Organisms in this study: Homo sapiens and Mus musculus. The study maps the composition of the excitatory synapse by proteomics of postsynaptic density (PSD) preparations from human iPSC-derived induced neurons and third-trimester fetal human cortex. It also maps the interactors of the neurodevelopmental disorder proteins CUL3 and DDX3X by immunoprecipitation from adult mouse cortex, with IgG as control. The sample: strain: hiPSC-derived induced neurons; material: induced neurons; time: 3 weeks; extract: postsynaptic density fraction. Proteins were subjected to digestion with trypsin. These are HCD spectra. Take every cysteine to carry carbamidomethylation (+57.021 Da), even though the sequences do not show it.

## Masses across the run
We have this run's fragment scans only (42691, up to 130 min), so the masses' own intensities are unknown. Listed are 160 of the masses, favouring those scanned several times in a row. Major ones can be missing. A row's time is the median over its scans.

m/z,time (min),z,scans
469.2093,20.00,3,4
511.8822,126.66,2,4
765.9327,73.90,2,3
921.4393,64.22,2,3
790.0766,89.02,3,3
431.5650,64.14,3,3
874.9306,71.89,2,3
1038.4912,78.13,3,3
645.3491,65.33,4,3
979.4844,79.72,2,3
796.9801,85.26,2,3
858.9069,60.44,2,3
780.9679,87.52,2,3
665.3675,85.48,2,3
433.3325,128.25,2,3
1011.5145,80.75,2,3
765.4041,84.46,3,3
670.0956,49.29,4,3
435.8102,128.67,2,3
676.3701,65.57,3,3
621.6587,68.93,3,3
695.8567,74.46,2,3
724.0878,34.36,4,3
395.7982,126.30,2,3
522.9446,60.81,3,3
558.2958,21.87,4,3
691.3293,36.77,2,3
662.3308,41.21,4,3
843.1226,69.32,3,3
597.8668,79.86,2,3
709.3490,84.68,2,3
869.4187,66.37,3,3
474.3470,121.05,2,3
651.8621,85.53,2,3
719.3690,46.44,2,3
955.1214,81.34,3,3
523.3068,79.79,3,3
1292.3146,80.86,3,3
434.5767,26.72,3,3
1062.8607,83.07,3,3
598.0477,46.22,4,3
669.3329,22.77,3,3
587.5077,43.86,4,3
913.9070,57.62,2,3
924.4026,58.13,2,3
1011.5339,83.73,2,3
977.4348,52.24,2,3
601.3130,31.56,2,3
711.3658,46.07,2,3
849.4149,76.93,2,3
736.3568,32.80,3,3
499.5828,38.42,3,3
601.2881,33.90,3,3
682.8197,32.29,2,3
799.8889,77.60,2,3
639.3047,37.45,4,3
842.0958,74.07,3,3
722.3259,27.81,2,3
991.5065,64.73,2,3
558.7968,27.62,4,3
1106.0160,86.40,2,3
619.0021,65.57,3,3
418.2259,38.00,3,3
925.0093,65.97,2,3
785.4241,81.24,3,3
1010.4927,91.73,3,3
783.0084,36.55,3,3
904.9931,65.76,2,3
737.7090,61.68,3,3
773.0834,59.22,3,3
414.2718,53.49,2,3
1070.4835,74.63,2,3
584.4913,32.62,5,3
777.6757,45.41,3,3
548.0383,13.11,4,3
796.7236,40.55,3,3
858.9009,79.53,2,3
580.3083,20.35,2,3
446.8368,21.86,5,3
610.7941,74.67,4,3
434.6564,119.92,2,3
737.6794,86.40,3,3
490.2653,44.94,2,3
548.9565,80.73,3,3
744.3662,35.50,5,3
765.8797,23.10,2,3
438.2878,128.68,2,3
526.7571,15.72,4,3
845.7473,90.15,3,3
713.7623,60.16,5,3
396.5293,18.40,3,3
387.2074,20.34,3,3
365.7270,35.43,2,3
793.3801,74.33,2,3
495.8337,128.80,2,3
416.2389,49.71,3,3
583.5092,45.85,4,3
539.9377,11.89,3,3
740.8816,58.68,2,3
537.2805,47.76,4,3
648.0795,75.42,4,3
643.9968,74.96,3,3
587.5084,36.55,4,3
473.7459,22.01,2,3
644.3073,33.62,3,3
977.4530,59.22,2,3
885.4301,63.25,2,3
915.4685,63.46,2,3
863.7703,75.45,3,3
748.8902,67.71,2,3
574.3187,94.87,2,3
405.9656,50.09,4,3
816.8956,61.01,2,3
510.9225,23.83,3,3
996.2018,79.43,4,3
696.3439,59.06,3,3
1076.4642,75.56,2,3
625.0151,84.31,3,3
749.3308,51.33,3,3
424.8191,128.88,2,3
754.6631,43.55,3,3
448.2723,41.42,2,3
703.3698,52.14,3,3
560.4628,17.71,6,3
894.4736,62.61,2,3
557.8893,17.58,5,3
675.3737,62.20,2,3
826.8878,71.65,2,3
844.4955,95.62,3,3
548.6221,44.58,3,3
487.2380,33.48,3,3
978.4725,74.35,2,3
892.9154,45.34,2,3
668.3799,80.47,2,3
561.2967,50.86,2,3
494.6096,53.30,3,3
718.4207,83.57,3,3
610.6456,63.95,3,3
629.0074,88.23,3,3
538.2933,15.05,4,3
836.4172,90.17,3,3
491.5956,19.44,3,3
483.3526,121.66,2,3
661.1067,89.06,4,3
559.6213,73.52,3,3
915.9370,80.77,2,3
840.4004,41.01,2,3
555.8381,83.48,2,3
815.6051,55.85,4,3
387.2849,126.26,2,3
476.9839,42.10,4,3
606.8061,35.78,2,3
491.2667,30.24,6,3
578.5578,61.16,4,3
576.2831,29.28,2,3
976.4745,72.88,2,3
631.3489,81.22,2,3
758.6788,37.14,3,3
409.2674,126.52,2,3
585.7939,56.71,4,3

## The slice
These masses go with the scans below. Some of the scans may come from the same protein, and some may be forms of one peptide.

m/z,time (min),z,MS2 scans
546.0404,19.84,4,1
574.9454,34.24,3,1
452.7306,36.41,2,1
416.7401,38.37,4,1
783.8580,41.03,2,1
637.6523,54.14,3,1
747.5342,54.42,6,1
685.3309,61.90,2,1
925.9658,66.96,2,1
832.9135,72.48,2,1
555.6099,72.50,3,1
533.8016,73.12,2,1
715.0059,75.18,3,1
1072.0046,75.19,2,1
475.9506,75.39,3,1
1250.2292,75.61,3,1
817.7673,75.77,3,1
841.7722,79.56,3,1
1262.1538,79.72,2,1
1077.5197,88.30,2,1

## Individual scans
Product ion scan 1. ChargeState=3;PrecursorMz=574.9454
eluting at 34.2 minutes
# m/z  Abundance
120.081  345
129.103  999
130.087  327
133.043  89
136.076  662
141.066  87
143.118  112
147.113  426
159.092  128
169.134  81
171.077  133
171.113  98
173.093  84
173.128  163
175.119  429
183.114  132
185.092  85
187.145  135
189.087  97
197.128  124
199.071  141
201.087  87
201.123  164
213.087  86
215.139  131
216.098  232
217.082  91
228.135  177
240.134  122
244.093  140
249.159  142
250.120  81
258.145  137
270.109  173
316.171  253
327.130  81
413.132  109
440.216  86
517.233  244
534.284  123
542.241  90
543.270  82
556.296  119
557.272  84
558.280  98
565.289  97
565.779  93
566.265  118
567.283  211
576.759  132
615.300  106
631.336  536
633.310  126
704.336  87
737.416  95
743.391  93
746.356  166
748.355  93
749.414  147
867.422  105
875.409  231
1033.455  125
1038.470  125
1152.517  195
Top hit: INETINYEDPCAKR, very strong
Protein: Ran-binding protein 6 (RANBP6, O60518)
Annotated peaks: {"Y immonium": 136.076, "y5": 631.336, "y1": 175.119, "y5^2+": 316.171, "y7": 875.409, "y9": 1152.517, "b2": 228.135, "y6": 746.356, "y9^2+": 576.759, "y10^2+": 633.310, "y8": 1038.470, "y4": 534.284, "y12^2+": 748.355, "C(cam) immonium": 133.043, "b4-H2O": 440.216}

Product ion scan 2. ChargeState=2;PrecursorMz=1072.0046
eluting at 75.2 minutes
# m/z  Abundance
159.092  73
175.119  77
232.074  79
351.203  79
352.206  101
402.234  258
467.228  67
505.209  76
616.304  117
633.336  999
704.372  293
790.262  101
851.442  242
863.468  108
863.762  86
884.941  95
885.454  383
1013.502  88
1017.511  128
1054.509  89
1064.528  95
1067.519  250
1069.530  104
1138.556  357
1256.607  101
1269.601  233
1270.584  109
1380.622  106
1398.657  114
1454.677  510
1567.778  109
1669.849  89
Top hit: AAACTTLGQMATDFAPNFQK, strong
Protein: Ran-binding protein 6 (RANBP6, O60518)
Annotated peaks: {"y5": 633.336, "y13": 1454.677, "y10": 1138.556, "y6": 704.372, "y9": 1067.519, "y7": 851.442, "y11": 1269.601, "y5-NH3": 616.304, "y14": 1567.778, "y12-NH3": 1380.622, "AC internal": 232.074}

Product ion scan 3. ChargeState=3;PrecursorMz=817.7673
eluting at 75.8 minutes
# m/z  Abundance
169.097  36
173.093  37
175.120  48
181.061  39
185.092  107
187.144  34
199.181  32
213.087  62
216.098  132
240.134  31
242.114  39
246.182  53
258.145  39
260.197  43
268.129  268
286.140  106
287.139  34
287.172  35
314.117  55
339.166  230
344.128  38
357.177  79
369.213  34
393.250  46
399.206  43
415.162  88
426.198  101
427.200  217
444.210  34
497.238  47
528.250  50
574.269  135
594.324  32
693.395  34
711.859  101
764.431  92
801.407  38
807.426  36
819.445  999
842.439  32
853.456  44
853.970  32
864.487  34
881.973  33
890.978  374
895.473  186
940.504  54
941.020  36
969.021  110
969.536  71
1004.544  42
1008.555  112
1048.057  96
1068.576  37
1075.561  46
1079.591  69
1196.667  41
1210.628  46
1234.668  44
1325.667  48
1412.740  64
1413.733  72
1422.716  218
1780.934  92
Top hit: [Acetyl]-AATASAGVPATVSEKQEFYQLLK, very strong
Protein: Ran-binding protein 6 (RANBP6, O60518)
Annotated peaks: {"y15^2+": 890.978, "b3-H2O": 268.129, "b4-H2O": 339.166, "SAG internal": 216.098, "y17^2+": 969.021, "b2": 185.092, "b3": 286.140, "b5-H2O": 426.198, "y19^2+": 1048.057, "y15": 1780.934, "b4": 357.177, "y11 M+1": 1413.733, "y11": 1412.740, "b6-H2O": 497.238, "y2": 260.197, "y18^2+": 1004.544, "y9": 1196.667, "a3": 258.145, "y8": 1068.576, "b5": 444.210, "VPAT internal": 369.213, "y3^2+": 187.144, "y15-H2O^2+": 881.973}

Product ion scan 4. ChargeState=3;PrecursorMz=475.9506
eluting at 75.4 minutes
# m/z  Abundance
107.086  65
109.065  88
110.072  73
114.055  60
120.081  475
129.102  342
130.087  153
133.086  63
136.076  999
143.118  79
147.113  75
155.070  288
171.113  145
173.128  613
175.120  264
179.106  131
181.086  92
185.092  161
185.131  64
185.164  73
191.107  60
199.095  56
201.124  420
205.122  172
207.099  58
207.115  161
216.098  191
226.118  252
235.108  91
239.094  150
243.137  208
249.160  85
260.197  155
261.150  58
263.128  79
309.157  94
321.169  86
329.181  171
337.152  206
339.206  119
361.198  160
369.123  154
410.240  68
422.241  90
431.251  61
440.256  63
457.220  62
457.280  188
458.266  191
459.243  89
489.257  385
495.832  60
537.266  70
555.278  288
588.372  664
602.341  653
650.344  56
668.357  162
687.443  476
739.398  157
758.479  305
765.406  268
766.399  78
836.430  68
Top hit: TVEPGALAVLSQLK, very strong
Protein: Immunoglobulin superfamily containing leucine-rich repeat protein 2 (ISLR2, Q6UXK2)
Annotated peaks: {"y5": 588.372, "a2": 173.128, "y6": 687.443, "b2": 201.124, "y1-H2O": 129.102, "y7": 758.479, "b6": 555.278, "PGA internal": 226.118, "y4-NH3": 458.266, "y4-H2O": 457.280, "LSQ internal": 329.181, "b7": 668.357, "b8": 739.398, "y2": 260.197, "y1-NH3": 130.087, "PGAL internal": 339.206, "y1": 147.113, "b6-H2O": 537.266, "PGALA internal": 410.240, "b7-H2O": 650.344}

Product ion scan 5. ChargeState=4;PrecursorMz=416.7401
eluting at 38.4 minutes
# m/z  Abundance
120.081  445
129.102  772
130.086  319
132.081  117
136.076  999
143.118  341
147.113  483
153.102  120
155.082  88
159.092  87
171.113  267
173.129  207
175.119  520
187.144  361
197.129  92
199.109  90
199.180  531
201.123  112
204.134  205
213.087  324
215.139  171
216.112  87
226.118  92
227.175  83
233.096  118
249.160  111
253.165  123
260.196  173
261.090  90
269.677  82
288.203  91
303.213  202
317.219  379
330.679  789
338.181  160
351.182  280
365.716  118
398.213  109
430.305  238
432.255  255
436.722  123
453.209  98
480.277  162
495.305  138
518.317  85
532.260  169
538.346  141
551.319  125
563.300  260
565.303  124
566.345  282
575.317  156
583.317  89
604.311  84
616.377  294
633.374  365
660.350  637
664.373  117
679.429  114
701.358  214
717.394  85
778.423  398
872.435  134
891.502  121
Top hit: LILRPQAPDPMEKR, very strong
Protein: Immunoglobulin superfamily containing leucine-rich repeat protein 2 (ISLR2, Q6UXK2)
Annotated peaks: {"y5^2+": 330.679, "y5": 660.350, "a2": 199.180, "y1": 175.119, "y4": 563.300, "y3": 432.255, "y2": 303.213, "LRPQ internal": 495.305, "y7": 872.435, "b10^2+": 551.319, "y7^2+": 436.722, "b5-H2O^2+": 288.203, "b2": 227.175}

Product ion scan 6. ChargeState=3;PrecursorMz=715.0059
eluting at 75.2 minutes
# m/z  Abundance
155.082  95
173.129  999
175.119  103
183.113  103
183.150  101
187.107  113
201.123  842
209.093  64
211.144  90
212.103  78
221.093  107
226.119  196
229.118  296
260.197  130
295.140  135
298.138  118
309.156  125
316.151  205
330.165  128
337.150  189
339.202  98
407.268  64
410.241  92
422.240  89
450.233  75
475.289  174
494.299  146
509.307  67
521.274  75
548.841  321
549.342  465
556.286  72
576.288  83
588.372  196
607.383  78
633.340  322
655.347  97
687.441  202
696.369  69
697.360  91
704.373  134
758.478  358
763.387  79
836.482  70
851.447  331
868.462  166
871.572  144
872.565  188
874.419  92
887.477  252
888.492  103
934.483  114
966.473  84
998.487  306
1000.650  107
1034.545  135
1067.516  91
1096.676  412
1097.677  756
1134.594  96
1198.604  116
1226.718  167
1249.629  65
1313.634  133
Same neutral mass as scan 2, at another charge and at about the same time. The peaks in common include that scan's y5, y6, y7 and y9.
Top hit: AAACTTLGQMATDFAPNFQK, strong
Protein: Ran-binding protein 6 (RANBP6, O60518)
Annotated peaks: {"y7": 851.447, "y5": 633.340, "y6": 704.373, "b9": 874.419, "y9": 1067.516, "y3": 422.240, "y8": 966.473}
Looks chimeric with: TVEPGALAVLSQLK, charge 2, m/z 713.42; its peaks: b2 201.123, y2 260.197, b3 330.165, y4 475.289, y5 588.372, y6 687.441, y7 758.478, y11 1096.676

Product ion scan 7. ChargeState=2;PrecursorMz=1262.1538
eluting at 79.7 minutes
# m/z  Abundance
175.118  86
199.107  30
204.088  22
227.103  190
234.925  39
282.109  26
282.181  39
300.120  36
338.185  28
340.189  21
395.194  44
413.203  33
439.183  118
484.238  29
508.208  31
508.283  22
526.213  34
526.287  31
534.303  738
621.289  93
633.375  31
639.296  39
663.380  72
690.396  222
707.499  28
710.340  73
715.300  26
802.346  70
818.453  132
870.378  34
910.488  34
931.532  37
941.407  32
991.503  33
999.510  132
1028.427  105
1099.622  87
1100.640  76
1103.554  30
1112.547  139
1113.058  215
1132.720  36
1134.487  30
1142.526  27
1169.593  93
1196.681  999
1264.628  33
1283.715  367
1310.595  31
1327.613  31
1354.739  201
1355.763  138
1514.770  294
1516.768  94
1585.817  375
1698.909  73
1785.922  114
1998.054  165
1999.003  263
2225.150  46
Top hit: VSLPEPDSIACASPPALQGVPVYR, very strong
Protein: Immunoglobulin superfamily containing leucine-rich repeat protein 2 (ISLR2, Q6UXK2)
Annotated peaks: {"y11": 1196.681, "y4": 534.303, "y15": 1585.817, "y12": 1283.715, "y14": 1514.770, "y6": 690.396, "y21^2+ M+1": 1113.058, "y13": 1354.739, "PE internal": 227.103, "y21^2+": 1112.547, "y7": 818.453, "y19^2+": 999.510, "PEPD internal": 439.183, "y17": 1785.922, "y10": 1099.622, "y1": 175.118, "y16": 1698.909, "b3-H2O": 282.181, "PEPDSI internal": 639.296, "y8": 931.532, "PDS internal": 300.120, "PEPDS internal": 526.213, "PDSI internal": 413.203, "b10-H2O": 991.503, "y5": 633.375, "b5": 526.287, "b13": 1327.613, "PE-CO internal": 199.107, "y21-H2O^2+": 1103.554, "PDSIA internal": 484.238, "y2": 338.185, "PDS-H2O internal": 282.109, "b5-H2O": 508.283, "LPE internal": 340.189}

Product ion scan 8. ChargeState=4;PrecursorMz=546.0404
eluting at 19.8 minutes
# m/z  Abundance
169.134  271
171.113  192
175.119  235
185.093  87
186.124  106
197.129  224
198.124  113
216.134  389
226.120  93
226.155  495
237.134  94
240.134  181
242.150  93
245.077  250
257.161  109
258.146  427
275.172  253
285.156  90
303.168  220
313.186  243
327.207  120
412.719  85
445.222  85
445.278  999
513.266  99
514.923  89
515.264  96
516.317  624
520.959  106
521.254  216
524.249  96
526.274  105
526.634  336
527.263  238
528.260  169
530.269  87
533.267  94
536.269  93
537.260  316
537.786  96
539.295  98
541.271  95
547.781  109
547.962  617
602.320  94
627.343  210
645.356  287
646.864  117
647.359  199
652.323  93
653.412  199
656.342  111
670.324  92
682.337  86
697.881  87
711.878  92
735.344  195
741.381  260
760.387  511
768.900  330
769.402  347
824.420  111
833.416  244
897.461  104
Top hit: SKSPKPVKPVEDEDEAGLQK, very strong
Protein: Protocadherin-1 (PCDH1, Q08174)
Annotated peaks: {"y4": 445.278, "y5": 516.317, "y7": 760.387, "PK internal": 226.155, "y2-NH3": 258.146, "b2": 216.134, "b14^2+ M+1": 769.402, "b14^2+": 768.900, "y6": 645.356, "PV-CO internal": 169.134, "y2": 275.172, "ED internal": 245.077, "b15^2+": 833.416, "b6^2+": 313.186, "PV internal": 197.129, "b3": 303.168, "y6-H2O": 627.343, "GL internal": 171.113, "b12^2+": 646.864, "b2-H2O": 198.124, "b15-H2O^2+": 824.420, "y2-H2O": 257.161, "b17^2+": 897.461, "b7^3+": 242.150, "b3-H2O": 285.156, "SP internal": 185.093, "y8^2+": 445.222}

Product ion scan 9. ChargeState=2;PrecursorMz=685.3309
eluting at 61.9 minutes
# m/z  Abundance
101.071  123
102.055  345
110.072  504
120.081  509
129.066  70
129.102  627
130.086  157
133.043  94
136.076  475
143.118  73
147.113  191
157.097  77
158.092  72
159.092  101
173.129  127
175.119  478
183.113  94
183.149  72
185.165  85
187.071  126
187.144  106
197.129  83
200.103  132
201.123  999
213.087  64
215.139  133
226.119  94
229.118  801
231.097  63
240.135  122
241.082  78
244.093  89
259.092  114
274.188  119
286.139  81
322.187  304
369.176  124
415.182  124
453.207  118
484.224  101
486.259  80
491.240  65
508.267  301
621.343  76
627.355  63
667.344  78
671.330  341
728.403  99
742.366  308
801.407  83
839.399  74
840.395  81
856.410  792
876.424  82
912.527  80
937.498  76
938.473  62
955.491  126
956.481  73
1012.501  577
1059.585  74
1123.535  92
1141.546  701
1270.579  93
Top hit: VEEGVNAYWFR, very strong
Protein: Immunoglobulin superfamily containing leucine-rich repeat protein 2 (ISLR2, Q6UXK2)
Annotated peaks: {"a2": 201.123, "b2": 229.118, "y6": 856.410, "y9": 1141.546, "GV-CO internal": 129.102, "y8": 1012.501, "F immonium": 120.081, "y1": 175.119, "Y immonium": 136.076, "E immonium": 102.055, "y4": 671.330, "y5": 742.366, "y2": 322.187, "y3": 508.267, "EG internal": 187.071, "b4": 415.182, "EE internal": 259.092, "W immonium": 159.092, "y10": 1270.579, "y9-H2O": 1123.535, "EGV internal": 286.139, "EE-H2O internal": 241.082, "GV internal": 157.097, "y1-NH3": 158.092, "y3-NH3": 491.240, "EE-CO internal": 231.097}

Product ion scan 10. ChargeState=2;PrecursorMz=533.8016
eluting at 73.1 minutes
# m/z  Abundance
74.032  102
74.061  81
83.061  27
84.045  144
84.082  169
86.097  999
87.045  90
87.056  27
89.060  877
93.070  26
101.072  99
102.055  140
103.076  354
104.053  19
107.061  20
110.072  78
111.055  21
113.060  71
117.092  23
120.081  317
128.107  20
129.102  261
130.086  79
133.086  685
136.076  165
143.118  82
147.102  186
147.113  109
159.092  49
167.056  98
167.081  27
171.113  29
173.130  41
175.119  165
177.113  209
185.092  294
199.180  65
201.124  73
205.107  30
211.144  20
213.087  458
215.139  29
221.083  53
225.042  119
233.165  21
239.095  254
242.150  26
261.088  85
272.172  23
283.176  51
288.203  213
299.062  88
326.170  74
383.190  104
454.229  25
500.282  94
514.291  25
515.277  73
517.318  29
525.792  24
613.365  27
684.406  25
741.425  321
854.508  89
Top hit: [Delta:H(2)C(2)]-DALGALPDLR, moderate
Protein: Immunoglobulin superfamily containing leucine-rich repeat protein 2 (ISLR2, Q6UXK2), if the peptide is right
Annotated peaks: {"L/I immonium": 86.097, "b2": 213.087, "y7": 741.425, "a2": 185.092, "y2": 288.203, "y1": 175.119, "b4": 383.190, "y4": 500.282, "y8": 854.508, "b3": 326.170, "y5": 613.365, "ALG internal": 242.150, "y6": 684.406, "b5": 454.229}

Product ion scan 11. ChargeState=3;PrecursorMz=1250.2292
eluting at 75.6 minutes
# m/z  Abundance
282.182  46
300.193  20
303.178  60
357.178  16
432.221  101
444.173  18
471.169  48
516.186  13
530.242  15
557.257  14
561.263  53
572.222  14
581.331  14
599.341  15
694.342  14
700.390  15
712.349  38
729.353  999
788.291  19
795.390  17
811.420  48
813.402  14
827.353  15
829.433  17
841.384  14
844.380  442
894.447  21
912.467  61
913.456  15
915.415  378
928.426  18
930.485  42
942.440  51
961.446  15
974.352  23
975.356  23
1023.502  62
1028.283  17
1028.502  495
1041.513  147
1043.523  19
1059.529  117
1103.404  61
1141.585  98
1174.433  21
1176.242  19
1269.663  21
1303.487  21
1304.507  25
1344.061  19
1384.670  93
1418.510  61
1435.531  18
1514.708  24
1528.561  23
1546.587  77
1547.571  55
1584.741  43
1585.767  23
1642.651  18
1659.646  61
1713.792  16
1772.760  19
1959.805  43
Top hit: VSILGETETEPEEDTSEGEEAEDQILADPAEEQR with an M+3 precursor, very strong
Protein: Immunoglobulin superfamily containing leucine-rich repeat protein 2 (ISLR2, Q6UXK2)
Annotated peaks: {"y6": 729.353, "y9": 1028.502, "y7": 844.380, "y8": 915.415, "b10-H2O": 1041.513, "b10": 1059.529, "y3": 432.221, "y10": 1141.585, "y12": 1384.670, "b9-H2O": 912.467, "y2": 303.178, "y4": 561.263, "b8-H2O": 811.420, "PEED internal": 471.169, "b3-H2O": 282.182, "y14": 1584.741, "b9": 930.485, "b3": 300.193, "AEDQ internal": 444.173, "b8": 829.433, "y15": 1713.792, "DQI internal": 357.178, "b7": 700.390, "b6": 599.341, "y7-NH3": 827.353, "b6-H2O": 581.331, "PEEDT internal": 572.222}

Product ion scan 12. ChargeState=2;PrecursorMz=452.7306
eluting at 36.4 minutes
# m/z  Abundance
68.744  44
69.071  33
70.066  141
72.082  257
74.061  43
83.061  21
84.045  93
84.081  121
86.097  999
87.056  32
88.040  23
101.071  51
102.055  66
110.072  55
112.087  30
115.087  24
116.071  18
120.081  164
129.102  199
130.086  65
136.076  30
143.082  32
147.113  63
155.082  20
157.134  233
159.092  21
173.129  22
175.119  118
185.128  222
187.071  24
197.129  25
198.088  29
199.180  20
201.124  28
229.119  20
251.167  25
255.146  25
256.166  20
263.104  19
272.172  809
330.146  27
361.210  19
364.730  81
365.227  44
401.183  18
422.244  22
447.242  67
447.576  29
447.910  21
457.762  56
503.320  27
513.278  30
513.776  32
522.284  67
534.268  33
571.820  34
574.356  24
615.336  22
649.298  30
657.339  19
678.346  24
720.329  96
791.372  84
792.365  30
Top hit: IAADFDPR, very strong
Protein: Immunoglobulin superfamily containing leucine-rich repeat protein 2 (ISLR2, Q6UXK2)
Annotated peaks: {"L/I immonium": 86.097, "y2": 272.172, "a2": 157.134, "b2": 185.128, "F immonium": 120.081, "P immonium": 70.066, "y1": 175.119, "y6": 720.329, "y7": 791.372, "y4": 534.268, "AA internal": 143.082, "R-NH3 immonium": 112.087, "y5": 649.298, "y2-NH3": 255.146, "AA-CO internal": 115.087, "AD internal": 187.071, "D immonium": 88.040, "b3": 256.166, "DF internal": 263.104}

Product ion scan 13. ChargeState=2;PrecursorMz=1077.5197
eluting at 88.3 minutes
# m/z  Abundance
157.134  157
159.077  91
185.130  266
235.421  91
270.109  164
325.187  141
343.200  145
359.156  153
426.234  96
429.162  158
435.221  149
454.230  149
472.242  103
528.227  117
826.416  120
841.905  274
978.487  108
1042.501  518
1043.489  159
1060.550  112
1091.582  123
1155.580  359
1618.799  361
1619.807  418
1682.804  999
Top hit: AIGTEPDTDVLSEIM[Oxidation]NSFAK, strong
Protein: Ran-binding protein 6 (RANBP6, O60518)
Annotated peaks: {"y15": 1682.804, "y9": 1042.501, "y15-CH4SO M+1": 1619.807, "y15-CH4SO": 1618.799, "y10": 1155.580, "y15^2+": 841.905, "b2": 185.130, "PDTD internal": 429.162, "a2": 157.134, "b5-H2O": 454.230, "b4": 343.200, "b4-H2O": 325.187, "y10-CH4SO": 1091.582, "y7": 826.416, "b5": 472.242, "GT internal": 159.077}

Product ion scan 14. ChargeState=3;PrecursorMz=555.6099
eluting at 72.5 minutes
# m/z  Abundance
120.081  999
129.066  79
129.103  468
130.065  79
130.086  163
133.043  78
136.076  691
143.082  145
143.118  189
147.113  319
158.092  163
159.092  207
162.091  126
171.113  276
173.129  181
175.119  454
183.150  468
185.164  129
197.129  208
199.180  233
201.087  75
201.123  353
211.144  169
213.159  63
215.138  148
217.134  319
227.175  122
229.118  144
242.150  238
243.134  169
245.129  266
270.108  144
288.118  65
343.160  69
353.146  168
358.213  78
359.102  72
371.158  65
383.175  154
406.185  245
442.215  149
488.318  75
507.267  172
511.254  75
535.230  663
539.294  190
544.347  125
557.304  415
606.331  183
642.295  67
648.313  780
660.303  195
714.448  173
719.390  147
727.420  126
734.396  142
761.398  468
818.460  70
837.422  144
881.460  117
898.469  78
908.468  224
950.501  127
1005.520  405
Top hit: VAAAESMPFLLECAR, weak; else VAAAEAM[Oxidation]PFLLECAR, weak
More than one sequence is compatible with the scan.
Protein: Ran-binding protein 6 (RANBP6, O60518), if the peptide is right
Annotated peaks (best match): {"F immonium": 120.081, "y5": 648.313, "y4": 535.230, "y6": 761.398, "y1": 175.119, "y8": 1005.520, "b2": 171.113, "y3": 406.185, "b3": 242.150, "y7": 908.468, "b7": 660.303, "a2": 143.118, "y1-NH3": 158.092, "AES-H2O internal": 270.108, "C(cam) immonium": 133.043, "PFL internal": 358.213, "b6-H2O": 511.254, "AAAE internal": 343.160, "b7-H2O": 642.295, "AES internal": 288.118}

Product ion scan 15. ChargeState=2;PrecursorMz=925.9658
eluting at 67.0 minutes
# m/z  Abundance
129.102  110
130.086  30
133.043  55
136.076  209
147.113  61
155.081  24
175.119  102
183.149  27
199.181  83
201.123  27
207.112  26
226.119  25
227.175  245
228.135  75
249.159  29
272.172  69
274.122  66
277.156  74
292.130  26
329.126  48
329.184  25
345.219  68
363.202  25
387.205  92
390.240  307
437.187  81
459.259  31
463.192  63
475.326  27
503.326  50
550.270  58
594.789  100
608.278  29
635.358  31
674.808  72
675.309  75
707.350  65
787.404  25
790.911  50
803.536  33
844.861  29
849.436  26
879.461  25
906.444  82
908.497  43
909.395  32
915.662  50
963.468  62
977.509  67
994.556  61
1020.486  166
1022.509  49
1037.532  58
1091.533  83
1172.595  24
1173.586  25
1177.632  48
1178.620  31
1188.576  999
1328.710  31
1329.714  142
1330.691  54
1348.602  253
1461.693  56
Top hit: LLYLCPAGGGAAVQW[Dioxidation]SR, strong
Protein: Immunoglobulin superfamily containing leucine-rich repeat protein 2 (ISLR2, Q6UXK2)
Annotated peaks: {"y12": 1188.576, "b3": 390.240, "y13": 1348.602, "b2": 227.175, "Y immonium": 136.076, "y10": 1020.486, "y1": 175.119, "y12^2+": 594.789, "a2": 199.181, "y11": 1091.533, "y8": 906.444, "YLC internal": 437.187, "y13^2+ M+1": 675.309, "VQ internal": 228.135, "LY internal": 277.156, "y13^2+": 674.808, "LC internal": 274.122, "y5": 707.350, "y3-NH3": 463.192, "y9": 963.468, "LYLC internal": 550.270, "y14": 1461.693, "C(cam) immonium": 133.043, "b4": 503.326, "CPA internal": 329.126, "y4": 608.278, "LY-CO internal": 249.159, "a4": 475.326, "PAG internal": 226.119}

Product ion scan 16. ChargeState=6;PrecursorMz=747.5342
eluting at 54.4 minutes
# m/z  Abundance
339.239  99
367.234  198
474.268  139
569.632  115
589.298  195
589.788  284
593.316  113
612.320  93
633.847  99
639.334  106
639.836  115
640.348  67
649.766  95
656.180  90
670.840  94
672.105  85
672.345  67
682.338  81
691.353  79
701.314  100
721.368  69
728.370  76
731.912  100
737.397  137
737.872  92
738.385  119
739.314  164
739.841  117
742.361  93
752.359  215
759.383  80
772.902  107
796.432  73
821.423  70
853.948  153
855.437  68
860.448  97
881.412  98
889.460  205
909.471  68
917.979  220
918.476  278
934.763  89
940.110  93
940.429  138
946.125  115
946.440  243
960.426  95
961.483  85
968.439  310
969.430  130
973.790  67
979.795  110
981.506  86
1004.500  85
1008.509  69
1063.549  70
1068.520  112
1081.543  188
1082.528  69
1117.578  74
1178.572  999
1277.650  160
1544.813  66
Top hit: none found

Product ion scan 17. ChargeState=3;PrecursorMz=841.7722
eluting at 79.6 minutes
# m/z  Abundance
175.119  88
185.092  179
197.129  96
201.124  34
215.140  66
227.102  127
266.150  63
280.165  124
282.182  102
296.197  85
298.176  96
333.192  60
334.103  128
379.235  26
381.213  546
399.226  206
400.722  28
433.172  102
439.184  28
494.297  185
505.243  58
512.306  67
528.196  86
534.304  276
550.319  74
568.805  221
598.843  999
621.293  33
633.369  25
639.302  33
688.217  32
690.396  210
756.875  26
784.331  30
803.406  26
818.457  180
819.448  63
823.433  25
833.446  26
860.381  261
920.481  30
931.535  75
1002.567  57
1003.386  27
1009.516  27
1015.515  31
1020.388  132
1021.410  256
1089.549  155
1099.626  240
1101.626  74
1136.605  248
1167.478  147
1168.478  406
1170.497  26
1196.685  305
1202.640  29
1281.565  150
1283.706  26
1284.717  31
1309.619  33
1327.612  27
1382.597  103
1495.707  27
Same neutral mass as scan 7, at another charge and at about the same time. Recurring here: that scan's y4, y5, y6, y7, y8, y10, y11 and y12.
Top hit: VSLPEPDSIACASPPALQGVPVYR, strong
Protein: Immunoglobulin superfamily containing leucine-rich repeat protein 2 (ISLR2, Q6UXK2)
Annotated peaks: {"y11^2+": 598.843, "y11": 1196.685, "y4": 534.304, "y10": 1099.626, "y6": 690.396, "y7": 818.457, "SLP-H2O internal": 280.165, "b3-H2O": 282.182, "SLP internal": 298.176, "y1": 175.119, "VPV internal": 296.197, "y8": 931.535, "y10^2+": 550.319, "PPA internal": 266.150, "y9": 1002.567, "b13-H2O": 1309.619, "PEPDSI internal": 639.302, "y12 M+1": 1284.717, "b9-H2O": 920.481, "PEPD internal": 439.184, "b10": 1009.516, "b13": 1327.612, "y12": 1283.706, "b4-H2O": 379.235, "y5": 633.369}

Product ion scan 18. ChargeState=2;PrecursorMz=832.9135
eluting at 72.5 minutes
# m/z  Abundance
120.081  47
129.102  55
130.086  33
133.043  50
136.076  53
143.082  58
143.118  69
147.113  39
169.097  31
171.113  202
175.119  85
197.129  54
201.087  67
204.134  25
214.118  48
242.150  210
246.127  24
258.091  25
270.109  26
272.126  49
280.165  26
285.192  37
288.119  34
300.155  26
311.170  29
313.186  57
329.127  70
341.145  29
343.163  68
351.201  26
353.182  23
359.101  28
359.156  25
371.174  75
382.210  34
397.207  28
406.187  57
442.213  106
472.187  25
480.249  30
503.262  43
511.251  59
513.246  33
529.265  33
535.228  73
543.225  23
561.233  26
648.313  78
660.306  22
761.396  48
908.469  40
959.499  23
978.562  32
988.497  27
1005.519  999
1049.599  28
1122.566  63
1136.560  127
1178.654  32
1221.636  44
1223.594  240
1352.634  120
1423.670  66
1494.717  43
Top hit: VAAAESMPFLLECAR, very strong
Protein: Ran-binding protein 6 (RANBP6, O60518)
Annotated peaks: {"y8": 1005.519, "y10": 1223.594, "b3": 242.150, "b2": 171.113, "y9": 1136.560, "y11": 1352.634, "y1": 175.119, "y5": 648.313, "y4": 535.228, "a2": 143.118, "AAAE internal": 343.163, "AE internal": 201.087, "y12": 1423.670, "b6-H2O": 511.251, "AA internal": 143.082, "y3": 406.187, "b4": 313.186, "C(cam) immonium": 133.043, "AAE internal": 272.126, "AAA internal": 214.118, "y6": 761.396, "F immonium": 120.081, "y8^2+": 503.262, "y13": 1494.717, "y7": 908.469, "a4": 285.192, "AES internal": 288.119, "b6": 529.265, "y8-NH3": 988.497, "AES-H2O internal": 270.109, "AAES internal": 359.156, "b7": 660.306}

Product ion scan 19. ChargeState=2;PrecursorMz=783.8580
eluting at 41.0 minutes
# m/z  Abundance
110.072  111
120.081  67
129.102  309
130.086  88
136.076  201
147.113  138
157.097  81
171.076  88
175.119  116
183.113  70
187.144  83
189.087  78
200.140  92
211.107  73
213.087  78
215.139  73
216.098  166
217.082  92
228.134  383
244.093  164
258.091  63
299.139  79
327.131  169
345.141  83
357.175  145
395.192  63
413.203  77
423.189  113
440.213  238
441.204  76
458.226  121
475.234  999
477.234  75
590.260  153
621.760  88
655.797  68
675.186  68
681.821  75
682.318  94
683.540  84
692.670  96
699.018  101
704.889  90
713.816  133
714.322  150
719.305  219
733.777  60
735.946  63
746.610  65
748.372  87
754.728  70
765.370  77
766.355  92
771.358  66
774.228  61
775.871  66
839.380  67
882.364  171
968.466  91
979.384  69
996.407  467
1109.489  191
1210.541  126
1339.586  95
Compared with scan 1, the neutral mass is about 156.11 Da lighter. Recurring here: scan 1's b2. Shifted by that mass: that scan's y5 to 475.234 (y4 here), y7 to 719.305 (y6 here), y8 to 882.364 (y7 here), y9 to 996.407 (y8 here).
Top hit: INETINYEDPCAK, very strong
Protein: Ran-binding protein 6 (RANBP6, O60518)
Annotated peaks: {"y4": 475.234, "y8": 996.407, "b2": 228.134, "y1-H2O": 129.102, "b4-H2O": 440.213, "y6": 719.305, "Y immonium": 136.076, "y9": 1109.489, "y7": 882.364, "NET-H2O internal": 327.131, "NE-CO internal": 216.098, "NE internal": 244.093, "y5": 590.260, "b3": 357.175, "y1": 147.113, "y10": 1210.541, "b4": 458.226, "y11": 1339.586, "a2": 200.140, "y1-NH3": 130.086, "NET internal": 345.141, "TI-CO internal": 187.144, "DP internal": 213.087, "b4-NH3": 441.204, "b2-NH3": 211.107, "TI internal": 215.139, "y8-NH3": 979.384, "PC internal": 258.091}

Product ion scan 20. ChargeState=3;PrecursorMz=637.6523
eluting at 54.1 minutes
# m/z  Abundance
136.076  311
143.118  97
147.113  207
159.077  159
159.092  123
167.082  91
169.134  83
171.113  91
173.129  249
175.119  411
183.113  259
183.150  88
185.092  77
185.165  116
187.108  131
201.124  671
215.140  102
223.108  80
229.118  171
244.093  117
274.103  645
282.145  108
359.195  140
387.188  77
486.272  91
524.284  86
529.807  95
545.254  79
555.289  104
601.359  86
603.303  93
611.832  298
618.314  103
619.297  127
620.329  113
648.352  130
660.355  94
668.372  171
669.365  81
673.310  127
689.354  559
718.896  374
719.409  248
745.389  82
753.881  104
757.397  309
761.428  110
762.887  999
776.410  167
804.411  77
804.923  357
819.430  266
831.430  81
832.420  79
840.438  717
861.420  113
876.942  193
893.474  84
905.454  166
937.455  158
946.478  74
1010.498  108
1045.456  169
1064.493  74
Top hit: TGDIFTTETSIDREGLR, strong
Protein: Protocadherin-1 (PCDH1, Q08174)
Annotated peaks: {"y13^2+": 762.887, "b3": 274.103, "y12^2+": 689.354, "y1": 175.119, "y14^2+": 819.430, "y15^2+": 876.942, "y16^2+": 905.454, "b2": 159.077, "a4": 359.195, "y13-H2O^2+": 753.881, "y6": 745.389, "b4": 387.188}

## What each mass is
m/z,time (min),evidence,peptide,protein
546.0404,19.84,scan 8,SKSPKPVKPVEDEDEAGLQK,PCDH1
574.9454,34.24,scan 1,INETINYEDPCAKR,RANBP6
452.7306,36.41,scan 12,IAADFDPR,ISLR2
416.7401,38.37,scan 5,LILRPQAPDPMEKR,ISLR2
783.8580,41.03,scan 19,INETINYEDPCAK,RANBP6
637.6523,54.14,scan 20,TGDIFTTETSIDREGLR,PCDH1
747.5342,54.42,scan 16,not assigned,-
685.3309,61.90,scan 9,VEEGVNAYWFR,ISLR2
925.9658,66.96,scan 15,LLYLCPAGGGAAVQW[Dioxidation]SR,ISLR2
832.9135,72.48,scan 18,VAAAESMPFLLECAR,RANBP6
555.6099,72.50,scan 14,VAAAESMPFLLECAR (uncertain),"RANBP6, if the peptide is right"
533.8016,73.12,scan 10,[Delta:H(2)C(2)]-DALGALPDLR (uncertain),"ISLR2, if the peptide is right"
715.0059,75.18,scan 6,AAACTTLGQMATDFAPNFQK,RANBP6
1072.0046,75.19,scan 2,AAACTTLGQMATDFAPNFQK,RANBP6
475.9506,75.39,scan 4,TVEPGALAVLSQLK,ISLR2
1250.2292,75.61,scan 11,VSILGETETEPEEDTSEGEEAEDQILADPAEEQR with an M+3 precursor,ISLR2
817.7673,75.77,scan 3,[Acetyl]-AATASAGVPATVSEKQEFYQLLK,RANBP6
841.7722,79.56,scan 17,VSLPEPDSIACASPPALQGVPVYR,ISLR2
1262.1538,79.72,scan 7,VSLPEPDSIACASPPALQGVPVYR,ISLR2
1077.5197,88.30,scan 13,AIGTEPDTDVLSEIM[Oxidation]NSFAK,RANBP6

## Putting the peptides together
- Scans 1, 2, 3, 6, 13, 18 and 19: 6 peptides of Ran-binding protein 6 (RANBP6, O60518). These scans cover residues 2-24, 425-444, 729-743, 764-783 and 1055-1068 of its 1105 residues. Scan 14 may belong here too.
- Scans 4, 5, 7, 9, 11, 12, 15 and 17: 7 peptides of Immunoglobulin superfamily containing leucine-rich repeat protein 2 (ISLR2, Q6UXK2). These scans cover residues 89-102, 201-224, 425-458, 529-556 and 627-648 of its 745 residues. Scan 10 may belong here too.
- Scans 8 and 20: 2 peptides of Protocadherin-1 (PCDH1, Q08174). These scans cover residues 105-121 and 916-935 of its 1060 residues.